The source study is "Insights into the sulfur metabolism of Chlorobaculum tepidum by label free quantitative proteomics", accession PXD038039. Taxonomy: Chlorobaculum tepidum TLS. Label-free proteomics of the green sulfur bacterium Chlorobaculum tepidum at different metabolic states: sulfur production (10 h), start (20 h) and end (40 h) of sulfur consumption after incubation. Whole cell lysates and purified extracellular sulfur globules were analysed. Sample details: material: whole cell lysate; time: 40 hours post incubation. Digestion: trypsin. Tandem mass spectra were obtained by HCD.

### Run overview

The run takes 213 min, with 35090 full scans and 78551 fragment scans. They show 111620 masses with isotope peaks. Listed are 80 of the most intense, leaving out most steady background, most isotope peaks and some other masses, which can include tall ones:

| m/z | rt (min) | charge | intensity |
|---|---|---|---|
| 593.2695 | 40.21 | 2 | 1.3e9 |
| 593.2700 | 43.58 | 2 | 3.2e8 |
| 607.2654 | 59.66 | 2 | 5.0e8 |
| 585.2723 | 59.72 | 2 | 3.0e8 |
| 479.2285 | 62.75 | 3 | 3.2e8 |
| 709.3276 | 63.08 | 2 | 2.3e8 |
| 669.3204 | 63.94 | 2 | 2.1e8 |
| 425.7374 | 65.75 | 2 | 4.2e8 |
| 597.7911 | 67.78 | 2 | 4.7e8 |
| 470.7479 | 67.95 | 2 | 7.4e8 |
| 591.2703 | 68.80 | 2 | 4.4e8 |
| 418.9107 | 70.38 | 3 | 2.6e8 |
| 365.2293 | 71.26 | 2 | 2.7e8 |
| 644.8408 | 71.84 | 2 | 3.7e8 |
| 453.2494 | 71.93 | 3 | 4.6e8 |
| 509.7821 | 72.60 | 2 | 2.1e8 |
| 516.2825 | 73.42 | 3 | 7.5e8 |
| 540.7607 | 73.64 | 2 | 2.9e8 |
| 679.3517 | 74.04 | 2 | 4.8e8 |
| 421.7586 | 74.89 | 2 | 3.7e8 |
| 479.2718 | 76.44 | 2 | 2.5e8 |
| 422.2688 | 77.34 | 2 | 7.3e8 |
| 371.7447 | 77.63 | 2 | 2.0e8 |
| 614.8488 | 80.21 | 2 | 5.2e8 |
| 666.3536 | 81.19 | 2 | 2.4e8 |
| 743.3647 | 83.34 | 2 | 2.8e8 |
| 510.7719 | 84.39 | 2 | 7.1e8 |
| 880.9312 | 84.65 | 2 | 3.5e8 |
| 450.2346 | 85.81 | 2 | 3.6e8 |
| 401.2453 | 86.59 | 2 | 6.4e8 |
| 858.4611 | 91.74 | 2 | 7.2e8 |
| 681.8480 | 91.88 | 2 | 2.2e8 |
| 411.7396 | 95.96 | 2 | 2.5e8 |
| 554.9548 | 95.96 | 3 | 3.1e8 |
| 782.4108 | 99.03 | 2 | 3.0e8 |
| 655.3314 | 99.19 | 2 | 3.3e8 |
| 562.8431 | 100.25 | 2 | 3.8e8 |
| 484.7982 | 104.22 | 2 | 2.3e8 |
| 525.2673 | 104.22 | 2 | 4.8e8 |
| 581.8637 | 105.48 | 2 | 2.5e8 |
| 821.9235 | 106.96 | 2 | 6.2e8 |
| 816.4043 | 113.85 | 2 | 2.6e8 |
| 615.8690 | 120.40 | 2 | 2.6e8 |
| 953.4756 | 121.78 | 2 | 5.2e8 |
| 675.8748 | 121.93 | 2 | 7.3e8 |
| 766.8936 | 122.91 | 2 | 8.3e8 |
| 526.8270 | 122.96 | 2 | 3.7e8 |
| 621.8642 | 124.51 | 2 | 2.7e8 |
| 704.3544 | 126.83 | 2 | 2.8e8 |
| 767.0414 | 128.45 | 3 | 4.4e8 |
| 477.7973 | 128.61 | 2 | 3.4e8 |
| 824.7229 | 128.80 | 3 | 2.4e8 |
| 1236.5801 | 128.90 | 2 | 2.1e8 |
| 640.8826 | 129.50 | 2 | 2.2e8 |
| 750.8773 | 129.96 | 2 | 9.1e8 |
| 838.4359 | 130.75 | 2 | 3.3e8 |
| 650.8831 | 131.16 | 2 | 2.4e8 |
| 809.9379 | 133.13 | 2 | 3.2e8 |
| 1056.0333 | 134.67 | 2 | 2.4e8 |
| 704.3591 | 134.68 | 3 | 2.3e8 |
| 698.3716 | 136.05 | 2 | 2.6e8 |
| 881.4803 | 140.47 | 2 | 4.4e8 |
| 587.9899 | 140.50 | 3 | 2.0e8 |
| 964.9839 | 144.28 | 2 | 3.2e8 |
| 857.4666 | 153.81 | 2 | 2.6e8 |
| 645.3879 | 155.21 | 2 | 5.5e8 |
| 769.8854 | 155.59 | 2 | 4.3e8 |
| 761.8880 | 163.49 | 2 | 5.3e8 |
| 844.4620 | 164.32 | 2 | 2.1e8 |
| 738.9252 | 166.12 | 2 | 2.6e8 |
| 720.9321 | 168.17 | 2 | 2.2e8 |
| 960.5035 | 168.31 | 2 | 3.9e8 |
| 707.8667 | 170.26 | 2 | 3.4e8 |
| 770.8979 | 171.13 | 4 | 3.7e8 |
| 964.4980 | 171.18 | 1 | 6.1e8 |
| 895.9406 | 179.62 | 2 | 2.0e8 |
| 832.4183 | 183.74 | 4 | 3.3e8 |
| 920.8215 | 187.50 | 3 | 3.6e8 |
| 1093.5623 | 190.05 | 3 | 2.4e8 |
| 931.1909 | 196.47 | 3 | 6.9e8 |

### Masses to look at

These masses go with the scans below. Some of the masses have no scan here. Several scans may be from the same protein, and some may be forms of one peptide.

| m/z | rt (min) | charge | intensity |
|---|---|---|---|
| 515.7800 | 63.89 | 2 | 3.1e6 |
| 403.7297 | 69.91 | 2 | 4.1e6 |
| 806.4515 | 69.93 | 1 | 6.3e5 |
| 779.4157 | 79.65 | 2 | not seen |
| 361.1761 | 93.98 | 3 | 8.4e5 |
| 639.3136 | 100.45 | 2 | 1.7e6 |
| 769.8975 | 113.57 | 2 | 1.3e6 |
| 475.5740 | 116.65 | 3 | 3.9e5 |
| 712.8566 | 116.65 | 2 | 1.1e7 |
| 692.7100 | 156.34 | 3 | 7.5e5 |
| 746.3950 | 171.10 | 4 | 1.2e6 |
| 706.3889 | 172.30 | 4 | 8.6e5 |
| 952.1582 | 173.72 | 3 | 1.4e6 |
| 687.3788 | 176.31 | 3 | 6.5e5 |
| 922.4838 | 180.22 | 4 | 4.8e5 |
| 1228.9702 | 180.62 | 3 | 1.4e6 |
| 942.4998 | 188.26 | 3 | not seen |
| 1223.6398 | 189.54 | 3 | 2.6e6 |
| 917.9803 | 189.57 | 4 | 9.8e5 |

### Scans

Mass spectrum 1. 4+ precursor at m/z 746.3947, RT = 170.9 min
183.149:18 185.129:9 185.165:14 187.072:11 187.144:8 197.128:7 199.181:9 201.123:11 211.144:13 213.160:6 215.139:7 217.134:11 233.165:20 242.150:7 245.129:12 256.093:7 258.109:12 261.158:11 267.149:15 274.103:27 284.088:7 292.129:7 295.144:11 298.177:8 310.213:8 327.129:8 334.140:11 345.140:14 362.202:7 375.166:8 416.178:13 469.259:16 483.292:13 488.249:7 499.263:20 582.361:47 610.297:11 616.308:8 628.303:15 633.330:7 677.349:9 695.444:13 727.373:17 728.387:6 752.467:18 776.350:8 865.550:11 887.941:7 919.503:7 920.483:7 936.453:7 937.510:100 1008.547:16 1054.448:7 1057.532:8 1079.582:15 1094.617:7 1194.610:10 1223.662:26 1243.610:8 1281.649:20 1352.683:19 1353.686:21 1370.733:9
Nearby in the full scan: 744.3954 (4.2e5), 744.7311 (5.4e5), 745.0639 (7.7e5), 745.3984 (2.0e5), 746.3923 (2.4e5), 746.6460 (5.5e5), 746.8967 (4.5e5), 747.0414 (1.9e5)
First choice: KGSPLVIGLGDGEFFIASDAAPIVEHTNK - 99%
From: Glutamine--fructose-6-phosphate aminotransferase [isomerizing] (glmS, Q8KG38)
Ion assignments: 937.510 y8; 582.361 b6; 274.103 int ASD; 1223.662 b13; 1353.686 y13 isotope; 1281.649 y12; 499.263 y4; 1352.683 y13; 183.149 int PL-CO; 752.467 b8; 727.373 y6; 1008.547 y9; 469.259 y8^2; 1079.582 y10; 628.303 y5; 267.149 int FF-CO; 185.165 int LV-CO; 345.140 int ASDA; 695.444 b7; 483.292 b5; 211.144 int PL; 258.109 int DAA; 187.072 int GE; 610.297 y5-H2O; 295.144 int FF; 261.158 y2; 865.550 b9; 334.140 int GEF; 1194.610 y11; 185.129 int IA; 1370.733 b14; 310.213 int PLV; 298.177 int SPL; 362.202 y3; 920.483 y8-NH3; 242.150 b5^2; 919.503 y8-H2O; 1094.617 b12; 256.093 int ASD-H2O; 936.453 y17-NH3^2; 213.160 int LV

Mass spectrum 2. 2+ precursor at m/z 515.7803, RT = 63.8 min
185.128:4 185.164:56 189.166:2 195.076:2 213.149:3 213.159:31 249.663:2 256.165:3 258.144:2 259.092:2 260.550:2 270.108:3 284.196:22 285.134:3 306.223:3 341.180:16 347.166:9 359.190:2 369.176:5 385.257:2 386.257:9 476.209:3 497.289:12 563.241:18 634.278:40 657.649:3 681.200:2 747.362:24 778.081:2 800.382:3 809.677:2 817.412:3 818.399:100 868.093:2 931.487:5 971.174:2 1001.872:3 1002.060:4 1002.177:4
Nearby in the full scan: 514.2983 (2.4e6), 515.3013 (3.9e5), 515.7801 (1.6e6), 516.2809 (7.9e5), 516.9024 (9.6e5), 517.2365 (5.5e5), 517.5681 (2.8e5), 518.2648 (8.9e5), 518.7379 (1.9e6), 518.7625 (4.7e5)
First choice: VIAIASEGDR - 99%
From: Glutamine--fructose-6-phosphate aminotransferase [isomerizing] (glmS, Q8KG38)
Ion assignments: 818.399 y8; 185.164 a2; 634.278 y6; 213.159 b2; 747.362 y7; 284.196 b3; 563.241 y5; 347.166 y3; 931.487 y9; 185.128 int IA; 476.209 y4; 800.382 y8-H2O; 256.165 int AIA

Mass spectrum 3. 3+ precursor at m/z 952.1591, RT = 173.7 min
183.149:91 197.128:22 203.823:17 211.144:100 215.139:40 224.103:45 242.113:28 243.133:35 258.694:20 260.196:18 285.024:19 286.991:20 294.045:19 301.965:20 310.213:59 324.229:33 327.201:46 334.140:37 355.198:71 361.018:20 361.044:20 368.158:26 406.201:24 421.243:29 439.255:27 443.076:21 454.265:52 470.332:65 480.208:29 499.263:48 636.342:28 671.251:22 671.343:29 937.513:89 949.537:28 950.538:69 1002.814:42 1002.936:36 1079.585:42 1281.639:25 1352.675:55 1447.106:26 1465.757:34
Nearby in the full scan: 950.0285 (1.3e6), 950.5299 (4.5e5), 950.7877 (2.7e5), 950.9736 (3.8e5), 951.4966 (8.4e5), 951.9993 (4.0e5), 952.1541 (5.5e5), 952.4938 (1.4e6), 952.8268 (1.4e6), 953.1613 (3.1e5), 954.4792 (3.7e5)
Compared with scan 1, the neutral mass is about 128.09 Da lighter. Shared peaks include that scan's y4, y8, y10, y12 and y13. Shifted by that mass: scan 1's b5 to 355.198 (b4 here), b6 to 454.265 (b5 here).
First choice: GSPLVIGLGDGEFFIASDAAPIVEHTNK - 90%
From: Glutamine--fructose-6-phosphate aminotransferase [isomerizing] (glmS, Q8KG38)
Ion assignments: 937.513 y8; 355.198 b4; 310.213 int PLV; 1352.675 y13; 454.265 b5; 499.263 y4; 327.201 a4; 224.103 b3-H2O; 1079.585 y10; 334.140 int GEF; 1465.757 y14; 242.113 b3; 439.255 int PIVE; 368.158 int EHT; 1281.639 y12

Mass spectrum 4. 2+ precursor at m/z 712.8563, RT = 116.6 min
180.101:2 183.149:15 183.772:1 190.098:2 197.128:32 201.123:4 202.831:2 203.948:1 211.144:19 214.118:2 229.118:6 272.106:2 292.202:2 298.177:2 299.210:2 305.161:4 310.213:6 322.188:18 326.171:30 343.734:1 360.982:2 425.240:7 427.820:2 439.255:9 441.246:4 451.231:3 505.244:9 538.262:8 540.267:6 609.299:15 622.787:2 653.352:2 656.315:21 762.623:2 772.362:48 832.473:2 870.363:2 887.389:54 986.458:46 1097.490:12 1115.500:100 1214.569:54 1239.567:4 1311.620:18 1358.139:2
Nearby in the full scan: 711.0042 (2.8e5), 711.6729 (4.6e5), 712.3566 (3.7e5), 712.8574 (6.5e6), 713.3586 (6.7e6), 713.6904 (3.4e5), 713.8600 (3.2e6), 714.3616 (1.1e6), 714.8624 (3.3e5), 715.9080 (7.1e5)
First choice: IPVEVDYASEFR - 99%
From: Glutamine--fructose-6-phosphate aminotransferase [isomerizing] (glmS, Q8KG38)
Ion assignments: 1115.500 y9; 1214.569 y10; 887.389 y7; 772.362 y6; 986.458 y8; 197.128 int PV; 326.171 int PVE; 656.315 y11^2; 211.144 b2; 1311.620 y11; 322.188 y2; 609.299 y5; 183.149 a2; 1097.490 y9-H2O; 439.255 b4; 538.262 y4; 425.240 int PVEV; 229.118 int VE; 310.213 b3; 540.267 int PVEVD; 201.123 int VE-CO; 305.161 y2-NH3; 451.231 y3; 653.352 b6; 292.202 b3-H2O; 870.363 y7-NH3

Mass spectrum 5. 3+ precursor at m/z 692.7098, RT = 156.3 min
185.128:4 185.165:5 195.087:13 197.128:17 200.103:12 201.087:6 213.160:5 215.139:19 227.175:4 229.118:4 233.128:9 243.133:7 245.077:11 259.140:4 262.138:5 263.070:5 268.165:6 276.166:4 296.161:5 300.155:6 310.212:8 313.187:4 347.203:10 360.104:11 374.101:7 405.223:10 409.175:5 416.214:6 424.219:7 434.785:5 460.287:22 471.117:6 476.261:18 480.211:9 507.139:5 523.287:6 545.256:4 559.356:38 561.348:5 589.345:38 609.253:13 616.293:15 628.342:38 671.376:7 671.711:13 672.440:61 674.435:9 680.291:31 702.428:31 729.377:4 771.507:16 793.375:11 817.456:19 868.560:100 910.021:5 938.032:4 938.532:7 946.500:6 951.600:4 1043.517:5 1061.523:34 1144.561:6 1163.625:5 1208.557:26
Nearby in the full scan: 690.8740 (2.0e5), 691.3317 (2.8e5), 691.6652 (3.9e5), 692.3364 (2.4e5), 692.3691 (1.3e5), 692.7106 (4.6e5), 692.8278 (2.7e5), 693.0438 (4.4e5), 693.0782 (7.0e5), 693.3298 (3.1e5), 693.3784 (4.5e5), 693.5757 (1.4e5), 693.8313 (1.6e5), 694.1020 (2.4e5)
First choice: HGPIALIDEDM(+15.99)PVIVIATR - 99%
From: Glutamine--fructose-6-phosphate aminotransferase [isomerizing] (glmS, Q8KG38)
Ion assignments: 868.560 y8; 672.440 y6; 589.345 b6; 559.356 y5; 1061.523 b10; 702.428 b7; 1208.557 b11; 460.287 y4; 817.456 b8; 476.261 b5; 197.128 int PV; 771.507 y7; 195.087 b2; 671.711 precursor-CH4SO^3 isotope; 245.077 int DE; 360.104 int DED; 347.203 y3; 405.223 b4; 674.435 a7; 310.212 int PVI; 671.376 precursor-CH4SO^3; 946.500 b9; 268.165 int GPI; 1144.561 b11-CH4SO; 1043.517 b10-H2O; 507.139 int DEDM(+15.99); 213.160 int VI; 434.785 y8^2; 263.070 int DM(+15.99); 185.165 int VI-CO; 561.348 a6; 229.118 int ID; 951.600 y9-CH4SO; 185.128 int IA; 276.166 y2; 259.140 y2-NH3; 227.175 int LI

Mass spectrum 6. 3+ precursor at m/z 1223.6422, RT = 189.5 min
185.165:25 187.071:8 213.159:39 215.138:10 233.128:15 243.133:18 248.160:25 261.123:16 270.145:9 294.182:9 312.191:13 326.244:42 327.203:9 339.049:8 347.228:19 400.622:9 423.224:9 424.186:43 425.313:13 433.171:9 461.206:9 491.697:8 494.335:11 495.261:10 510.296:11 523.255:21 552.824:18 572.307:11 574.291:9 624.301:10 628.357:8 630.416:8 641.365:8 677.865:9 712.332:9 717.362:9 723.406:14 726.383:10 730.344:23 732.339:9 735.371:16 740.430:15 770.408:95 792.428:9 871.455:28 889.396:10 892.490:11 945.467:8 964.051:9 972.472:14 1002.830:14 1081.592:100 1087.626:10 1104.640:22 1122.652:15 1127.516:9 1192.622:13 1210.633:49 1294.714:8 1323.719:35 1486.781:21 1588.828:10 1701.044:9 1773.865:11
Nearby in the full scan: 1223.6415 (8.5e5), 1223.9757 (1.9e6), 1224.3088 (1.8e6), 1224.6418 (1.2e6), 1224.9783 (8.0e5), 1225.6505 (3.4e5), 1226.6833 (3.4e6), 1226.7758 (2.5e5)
First choice: VILVNSNPATIMTDIELADATYIEPITPYYVTK - 90%
From: Carbamoyl-phosphate synthase, medium subunit (carB1, Q8KBW0)
Ion assignments: 1081.592 y9; 770.408 y6; 1210.633 y10; 424.186 int PYY; 326.244 b3; 213.159 b2; 1323.719 y11; 871.455 y7; 248.160 y2; 185.165 a2; 1104.640 b11-H2O; 523.255 int PYYV; 1486.781 y12; 347.228 y3; 243.133 int IE; 735.371 int PITPYY; 261.123 int PY; 740.430 b7; 233.128 int PY-CO; 1122.652 b11; 723.406 b7-NH3; 312.191 int PIT; 425.313 b4; 1192.622 y10-H2O; 510.296 y4; 572.307 int PITPY; 215.138 int TI; 624.301 int PYYVT; 461.206 int IMTD; 327.203 int LVN; 270.145 int PAT; 294.182 int PIT-H2O; 187.071 int AD

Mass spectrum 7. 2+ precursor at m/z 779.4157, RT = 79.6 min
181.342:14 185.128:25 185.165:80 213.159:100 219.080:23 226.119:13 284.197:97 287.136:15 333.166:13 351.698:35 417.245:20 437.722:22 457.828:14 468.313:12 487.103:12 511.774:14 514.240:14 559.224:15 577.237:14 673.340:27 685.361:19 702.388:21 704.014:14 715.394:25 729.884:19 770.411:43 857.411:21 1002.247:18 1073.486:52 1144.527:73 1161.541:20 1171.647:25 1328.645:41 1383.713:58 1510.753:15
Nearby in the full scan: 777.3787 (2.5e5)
Relative to scan 2, this peptide measures about 527.27 Da heavier. Recurring here: that scan's b2 and b3. Moved by the same mass: that scan's y6 to 1161.541 (y10 here).
First choice: VIAIASEGDREIER - 99%
From: Glutamine--fructose-6-phosphate aminotransferase [isomerizing] (glmS, Q8KG38)
Ion assignments: 213.159 b2; 284.197 b3; 185.165 a2; 1144.527 y10-NH3; 1383.713 b13; 1073.486 y9-NH3; 770.411 precursor-H2O^2; 1328.645 y12-NH3; 673.340 y12^2; 185.128 int IA; 437.722 y7^2; 702.388 y5; 857.411 y7-NH3; 1161.541 y10; 417.245 y3; 685.361 y5-NH3; 729.884 y13^2; 287.136 y2-NH3; 468.313 b5

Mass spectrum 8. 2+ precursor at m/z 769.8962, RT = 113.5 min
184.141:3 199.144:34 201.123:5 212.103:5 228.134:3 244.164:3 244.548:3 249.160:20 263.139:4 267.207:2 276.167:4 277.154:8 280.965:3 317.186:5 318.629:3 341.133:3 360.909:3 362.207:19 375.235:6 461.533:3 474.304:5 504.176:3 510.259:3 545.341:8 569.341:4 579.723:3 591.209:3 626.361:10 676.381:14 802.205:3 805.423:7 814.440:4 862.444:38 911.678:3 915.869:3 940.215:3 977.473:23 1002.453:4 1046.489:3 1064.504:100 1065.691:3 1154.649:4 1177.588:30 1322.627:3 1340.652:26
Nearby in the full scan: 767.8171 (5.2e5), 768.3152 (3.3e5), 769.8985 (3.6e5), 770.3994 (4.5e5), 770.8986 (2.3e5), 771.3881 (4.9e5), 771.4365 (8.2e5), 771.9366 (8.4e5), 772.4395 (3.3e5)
First choice: VVYLSDGEMAVVTR - 99%
From: Glutamine--fructose-6-phosphate aminotransferase [isomerizing] (glmS, Q8KG38)
Ion assignments: 1064.504 y10; 862.444 y8; 199.144 b2; 1177.588 y11; 1340.652 y12; 977.473 y9; 249.160 int YL-CO; 362.207 b3; 676.381 y6; 545.341 y5; 277.154 int YL; 805.423 y7; 375.235 y3; 474.304 y4; 201.123 int LS; 276.167 y2; 263.139 int VY; 1046.489 y10-H2O

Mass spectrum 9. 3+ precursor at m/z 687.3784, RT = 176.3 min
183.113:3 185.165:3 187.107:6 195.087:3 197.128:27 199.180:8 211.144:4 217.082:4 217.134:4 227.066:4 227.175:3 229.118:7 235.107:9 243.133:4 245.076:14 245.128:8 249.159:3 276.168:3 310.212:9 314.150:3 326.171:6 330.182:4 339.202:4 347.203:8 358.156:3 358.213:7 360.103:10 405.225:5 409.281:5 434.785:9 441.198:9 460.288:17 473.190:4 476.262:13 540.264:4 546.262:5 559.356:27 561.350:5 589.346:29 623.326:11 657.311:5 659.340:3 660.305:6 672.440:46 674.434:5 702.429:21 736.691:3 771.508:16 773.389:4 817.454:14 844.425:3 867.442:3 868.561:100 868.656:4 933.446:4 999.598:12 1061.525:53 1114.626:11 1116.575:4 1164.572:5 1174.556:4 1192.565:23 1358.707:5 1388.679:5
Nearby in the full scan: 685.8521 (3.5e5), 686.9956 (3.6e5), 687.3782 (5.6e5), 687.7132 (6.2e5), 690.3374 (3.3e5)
Relative to scan 5, the neutral mass is about 15.99 Da lighter. The peaks in common include scan 5's y2, y3, y4, y5, y6, y7, y8 and y8^2. Shifted by that mass: scan 5's b11 to 1192.565.
First choice: HGPIALIDEDMPVIVIATR - 99%
From: Glutamine--fructose-6-phosphate aminotransferase [isomerizing] (glmS, Q8KG38)
Ion assignments: 868.561 y8; 1061.525 b10; 672.440 y6; 589.346 b6; 197.128 int PV; 559.356 y5; 1192.565 b11; 702.429 b7; 460.288 y4; 771.508 y7; 245.076 int DE; 817.454 b8; 476.262 b5; 999.598 y9; 1114.626 y10; 360.103 int DED; 434.785 y8^2; 310.212 int PVI; 199.180 int LI-CO; 347.203 y3; 229.118 int ID; 1388.679 b13; 674.434 a7; 409.281 int PVIV; 405.225 b4; 561.350 a6; 1164.572 a11; 1358.707 y12; 211.144 int PI; 217.082 int DE-CO; 227.066 int DE-H2O; 473.190 int IDED; 339.202 int GPIA; 1174.556 b11-H2O; 195.087 b2; 276.168 y2; 227.175 int LI

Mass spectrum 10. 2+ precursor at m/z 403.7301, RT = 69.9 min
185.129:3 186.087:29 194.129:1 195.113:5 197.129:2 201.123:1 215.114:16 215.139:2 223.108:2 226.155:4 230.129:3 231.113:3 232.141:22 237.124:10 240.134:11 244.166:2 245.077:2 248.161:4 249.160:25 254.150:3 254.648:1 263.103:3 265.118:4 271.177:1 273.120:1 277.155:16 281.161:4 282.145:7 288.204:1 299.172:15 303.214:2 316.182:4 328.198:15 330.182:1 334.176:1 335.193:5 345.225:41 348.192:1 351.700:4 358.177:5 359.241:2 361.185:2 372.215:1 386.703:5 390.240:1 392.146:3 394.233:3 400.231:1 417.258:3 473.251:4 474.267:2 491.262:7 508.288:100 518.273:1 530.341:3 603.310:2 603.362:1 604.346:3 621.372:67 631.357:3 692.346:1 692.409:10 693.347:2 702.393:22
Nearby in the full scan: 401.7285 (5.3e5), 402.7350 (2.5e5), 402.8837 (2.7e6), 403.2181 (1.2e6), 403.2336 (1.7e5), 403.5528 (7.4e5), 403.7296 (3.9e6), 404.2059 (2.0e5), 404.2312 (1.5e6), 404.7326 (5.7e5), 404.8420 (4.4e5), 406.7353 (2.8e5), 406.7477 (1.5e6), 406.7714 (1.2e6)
First choice: NALYLGR - 99%
From: Glutamine--fructose-6-phosphate aminotransferase [isomerizing] (glmS, Q8KG38)
Ion assignments: 508.288 y4; 621.372 y5; 345.225 y3; 186.087 b2; 249.160 int LY-CO; 232.141 y2; 277.155 int LY; 215.114 y2-NH3; 299.172 b3; 328.198 y3-NH3; 692.409 y6; 282.145 b3-NH3; 491.262 y4-NH3; 281.161 b3-H2O; 185.129 int AL; 604.346 y5-NH3; 271.177 a3; 348.192 int ALY; 254.648 y4^2; 390.240 int LYL; 334.176 int YLG

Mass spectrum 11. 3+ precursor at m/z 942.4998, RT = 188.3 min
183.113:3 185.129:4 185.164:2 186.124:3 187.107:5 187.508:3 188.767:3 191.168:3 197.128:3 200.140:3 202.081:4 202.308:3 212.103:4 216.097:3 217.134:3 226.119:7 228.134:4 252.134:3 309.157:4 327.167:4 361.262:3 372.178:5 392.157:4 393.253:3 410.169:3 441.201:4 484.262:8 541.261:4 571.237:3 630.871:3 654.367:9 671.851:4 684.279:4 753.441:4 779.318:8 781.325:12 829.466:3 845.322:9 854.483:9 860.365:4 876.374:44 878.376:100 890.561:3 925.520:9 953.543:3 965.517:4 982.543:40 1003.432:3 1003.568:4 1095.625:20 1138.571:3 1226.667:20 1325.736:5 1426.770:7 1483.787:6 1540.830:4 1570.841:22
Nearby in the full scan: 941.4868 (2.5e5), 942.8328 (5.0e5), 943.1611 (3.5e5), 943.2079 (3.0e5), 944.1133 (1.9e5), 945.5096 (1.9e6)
First choice: GSVSNLEELLNVSGTVMLGATVGIAHTR - 90%
From: Glutamine--fructose-6-phosphate aminotransferase [isomerizing] (glmS, Q8KG38)
Ion assignments: 982.543 y10; 1570.841 y16; 1226.667 y12; 1095.625 y11; 854.483 y8; 654.367 y6; 925.520 y9; 484.262 y4; 226.119 b3-H2O; 1426.770 y14; 372.178 int LEE; 1325.736 y13; 753.441 y7; 965.517 y10-NH3; 541.261 b6-NH3; 1138.571 b11-H2O

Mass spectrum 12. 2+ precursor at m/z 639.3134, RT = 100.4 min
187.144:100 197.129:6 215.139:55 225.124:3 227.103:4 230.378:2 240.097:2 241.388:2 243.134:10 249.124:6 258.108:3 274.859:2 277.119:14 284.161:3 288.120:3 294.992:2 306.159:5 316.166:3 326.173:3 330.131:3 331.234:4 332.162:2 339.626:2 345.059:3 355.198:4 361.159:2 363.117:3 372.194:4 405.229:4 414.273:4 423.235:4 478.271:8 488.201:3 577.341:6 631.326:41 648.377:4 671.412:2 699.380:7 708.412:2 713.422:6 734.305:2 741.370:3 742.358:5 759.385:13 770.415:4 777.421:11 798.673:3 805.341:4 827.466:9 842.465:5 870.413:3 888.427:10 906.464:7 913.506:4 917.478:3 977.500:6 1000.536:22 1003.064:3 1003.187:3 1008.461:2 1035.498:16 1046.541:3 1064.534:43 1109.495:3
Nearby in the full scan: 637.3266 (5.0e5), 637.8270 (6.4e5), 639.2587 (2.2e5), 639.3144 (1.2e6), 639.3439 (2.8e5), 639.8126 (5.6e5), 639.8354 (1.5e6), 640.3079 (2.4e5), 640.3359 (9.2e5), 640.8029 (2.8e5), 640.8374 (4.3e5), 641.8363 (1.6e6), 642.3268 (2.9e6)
First choice: EIFEQPEVMR - 99%
From: Glutamine--fructose-6-phosphate aminotransferase [isomerizing] (glmS, Q8KG38)
Ion assignments: 215.139 a2; 631.326 y5; 1035.498 y8; 759.385 y6; 888.427 y7; 243.134 b2; 742.358 y6-NH3; 306.159 y2; 372.194 b3-H2O; 405.229 y3; 741.370 y6-H2O; 225.124 b2-H2O; 326.173 int PEV; 316.166 y5^2; 870.413 y7-H2O
Likely also present: TISAEEAVM(+15.99)AIK, 2+, precursor 639.83. Ions: 331.234 y3; 478.271 y4; 577.341 y5; 648.377 y6; 777.421 y7; 906.464 y8; 977.500 y9; 1064.534 y10

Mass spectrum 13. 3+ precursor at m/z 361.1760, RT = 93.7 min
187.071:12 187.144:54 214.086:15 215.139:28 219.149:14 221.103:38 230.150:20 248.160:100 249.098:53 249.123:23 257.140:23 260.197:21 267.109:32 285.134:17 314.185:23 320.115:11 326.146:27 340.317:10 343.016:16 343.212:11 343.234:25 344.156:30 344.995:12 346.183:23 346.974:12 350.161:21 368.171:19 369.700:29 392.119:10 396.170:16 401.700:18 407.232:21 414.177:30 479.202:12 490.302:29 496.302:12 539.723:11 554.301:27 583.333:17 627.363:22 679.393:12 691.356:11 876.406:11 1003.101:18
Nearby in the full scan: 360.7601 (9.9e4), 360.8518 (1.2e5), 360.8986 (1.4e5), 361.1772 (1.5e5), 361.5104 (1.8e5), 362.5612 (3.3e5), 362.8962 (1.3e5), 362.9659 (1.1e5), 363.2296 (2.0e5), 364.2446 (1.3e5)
First choice: GGFEHFM(+15.99)LK - 90%
From: Glutamine--fructose-6-phosphate aminotransferase [isomerizing] (glmS, Q8KG38)
Ion assignments: 490.302 y4-CH4SO; 554.301 y4; 343.234 y3-CH4SO; 346.183 y5^2; 314.185 y5-CH4SO^2; 627.363 y5-CH4SO; 407.232 y3; 260.197 y2; 401.700 y6-H2O^2; 691.356 y5

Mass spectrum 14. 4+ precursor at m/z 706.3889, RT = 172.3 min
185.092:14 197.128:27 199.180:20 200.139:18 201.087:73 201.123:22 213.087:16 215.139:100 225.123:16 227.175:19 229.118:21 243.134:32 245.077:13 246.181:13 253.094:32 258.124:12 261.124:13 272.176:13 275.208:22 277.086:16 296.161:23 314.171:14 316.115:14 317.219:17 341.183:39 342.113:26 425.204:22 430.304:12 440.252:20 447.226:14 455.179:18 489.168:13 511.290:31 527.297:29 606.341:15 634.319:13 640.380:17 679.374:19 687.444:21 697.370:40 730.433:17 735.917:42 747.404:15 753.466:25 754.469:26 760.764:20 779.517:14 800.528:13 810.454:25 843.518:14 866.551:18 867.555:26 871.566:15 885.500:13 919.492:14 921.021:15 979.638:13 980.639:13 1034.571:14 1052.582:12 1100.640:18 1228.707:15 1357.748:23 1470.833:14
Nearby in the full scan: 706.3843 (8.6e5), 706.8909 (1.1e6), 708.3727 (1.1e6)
First choice: ELAEVPDKVAWILEQNDAIKEIAVK at M+1 - 99%
From: Glutamine--fructose-6-phosphate aminotransferase [isomerizing] (glmS, Q8KG38)
Ion assignments: 215.139 a2; 735.917 y13^2; 697.370 int PDKVAW; 341.183 int PDK; 243.134 b2; 511.290 int PDKVA; 296.161 b3-H2O; 1357.748 y12; 425.204 b4-H2O; 687.444 y6; 760.764 y20^3; 440.252 int VPDK; 679.374 y12^2; 1100.640 y10; 317.219 y3; 225.123 b2-H2O; 921.021 y16^2; 1228.707 y11; 606.341 y11-NH3^2; 871.566 y8; 314.171 b3; 1034.571 b10-H2O; 1470.833 y13; 246.181 y2; 800.528 y7; 885.500 y15^2; 1052.582 b10; 430.304 y4

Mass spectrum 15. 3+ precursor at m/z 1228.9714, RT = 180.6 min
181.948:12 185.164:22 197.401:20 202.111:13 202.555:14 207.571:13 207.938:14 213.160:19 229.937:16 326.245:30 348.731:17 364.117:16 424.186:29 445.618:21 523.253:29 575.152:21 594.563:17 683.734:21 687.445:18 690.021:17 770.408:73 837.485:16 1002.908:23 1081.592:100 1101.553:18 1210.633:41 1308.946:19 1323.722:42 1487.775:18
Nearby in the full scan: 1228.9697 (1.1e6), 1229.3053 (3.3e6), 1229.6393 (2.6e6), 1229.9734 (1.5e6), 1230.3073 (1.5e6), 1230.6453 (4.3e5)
Relative to scan 6, the neutral mass is about 15.99 Da heavier. Shared peaks include scan 6's b2, b3, y6, y9, y10 and y11.
First choice: VILVNSNPATIM(+15.99)TDIELADATYIEPITPYYVTK - 60%; else another sequence or form - 40%
From: Carbamoyl-phosphate synthase, medium subunit (carB1, Q8KBW0), if the peptide is right
Ion assignments: 1081.592 y9; 770.408 y6; 1323.722 y11; 1210.633 y10; 326.245 b3; 424.186 int PYY; 523.253 int PYYV; 185.164 a2; 213.160 b2; 837.485 b8; 364.117 int M(+15.99)TD

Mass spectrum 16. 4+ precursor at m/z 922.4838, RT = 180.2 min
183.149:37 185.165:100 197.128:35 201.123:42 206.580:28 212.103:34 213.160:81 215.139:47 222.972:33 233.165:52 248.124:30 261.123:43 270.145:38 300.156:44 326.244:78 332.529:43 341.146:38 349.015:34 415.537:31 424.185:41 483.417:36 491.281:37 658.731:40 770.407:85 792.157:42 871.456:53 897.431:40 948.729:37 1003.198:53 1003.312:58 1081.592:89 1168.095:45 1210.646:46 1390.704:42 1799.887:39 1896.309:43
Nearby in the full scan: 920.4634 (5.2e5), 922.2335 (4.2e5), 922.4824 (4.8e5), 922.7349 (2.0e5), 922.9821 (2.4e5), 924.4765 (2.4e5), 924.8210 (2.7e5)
First choice: VILVNSNPATIM(+15.99)TDIELADATYIEPITPYYVTK at M+2 - 55%; else another sequence or form - 45%
From: Carbamoyl-phosphate synthase, medium subunit (carB1, Q8KBW0), if the peptide is right
Ion assignments: 185.165 a2; 1081.592 y9; 770.407 y6; 213.160 b2; 326.244 b3; 871.456 y7; 300.156 int LAD; 424.185 int PYY; 270.145 int PAT

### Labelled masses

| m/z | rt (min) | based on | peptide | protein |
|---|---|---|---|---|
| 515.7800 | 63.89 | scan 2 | VIAIASEGDR | glmS |
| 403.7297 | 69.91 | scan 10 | NALYLGR | glmS |
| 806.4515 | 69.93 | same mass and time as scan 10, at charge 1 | NALYLGR | glmS |
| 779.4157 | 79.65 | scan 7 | VIAIASEGDREIER | glmS |
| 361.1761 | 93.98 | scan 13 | GGFEHFM(+15.99)LK | glmS |
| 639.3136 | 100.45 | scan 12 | EIFEQPEVMR | glmS |
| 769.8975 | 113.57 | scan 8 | VVYLSDGEMAVVTR | glmS |
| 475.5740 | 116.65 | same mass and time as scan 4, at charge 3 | IPVEVDYASEFR | glmS |
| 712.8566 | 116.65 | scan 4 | IPVEVDYASEFR | glmS |
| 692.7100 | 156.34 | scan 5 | HGPIALIDEDM(+15.99)PVIVIATR | glmS |
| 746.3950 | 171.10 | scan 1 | KGSPLVIGLGDGEFFIASDAAPIVEHTNK | glmS |
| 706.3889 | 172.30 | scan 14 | ELAEVPDKVAWILEQNDAIKEIAVK at M+1 | glmS |
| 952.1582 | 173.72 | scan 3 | GSPLVIGLGDGEFFIASDAAPIVEHTNK | glmS |
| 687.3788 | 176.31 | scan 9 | HGPIALIDEDMPVIVIATR | glmS |
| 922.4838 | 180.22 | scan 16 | VILVNSNPATIM(+15.99)TDIELADATYIEPITPYYVTK at M+2 (uncertain) | carB1, if the peptide is right |
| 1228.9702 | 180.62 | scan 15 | VILVNSNPATIM(+15.99)TDIELADATYIEPITPYYVTK (uncertain) | carB1, if the peptide is right |
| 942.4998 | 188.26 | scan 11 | GSVSNLEELLNVSGTVMLGATVGIAHTR | glmS |
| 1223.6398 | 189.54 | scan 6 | VILVNSNPATIMTDIELADATYIEPITPYYVTK | carB1 |
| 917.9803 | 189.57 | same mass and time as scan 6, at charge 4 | VILVNSNPATIMTDIELADATYIEPITPYYVTK | carB1 |

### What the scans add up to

- Scans 1, 2, 3, 4, 5, 7, 8, 9, 10, 11, 12, 13 and 14: 12 peptides of Glutamine--fructose-6-phosphate aminotransferase [isomerizing] (glmS, Q8KG38). These scans cover residues 48-75, 180-222, 252-270, 327-338, 442-466, 472-478, 510-528 and 549-562 of its 614 residues.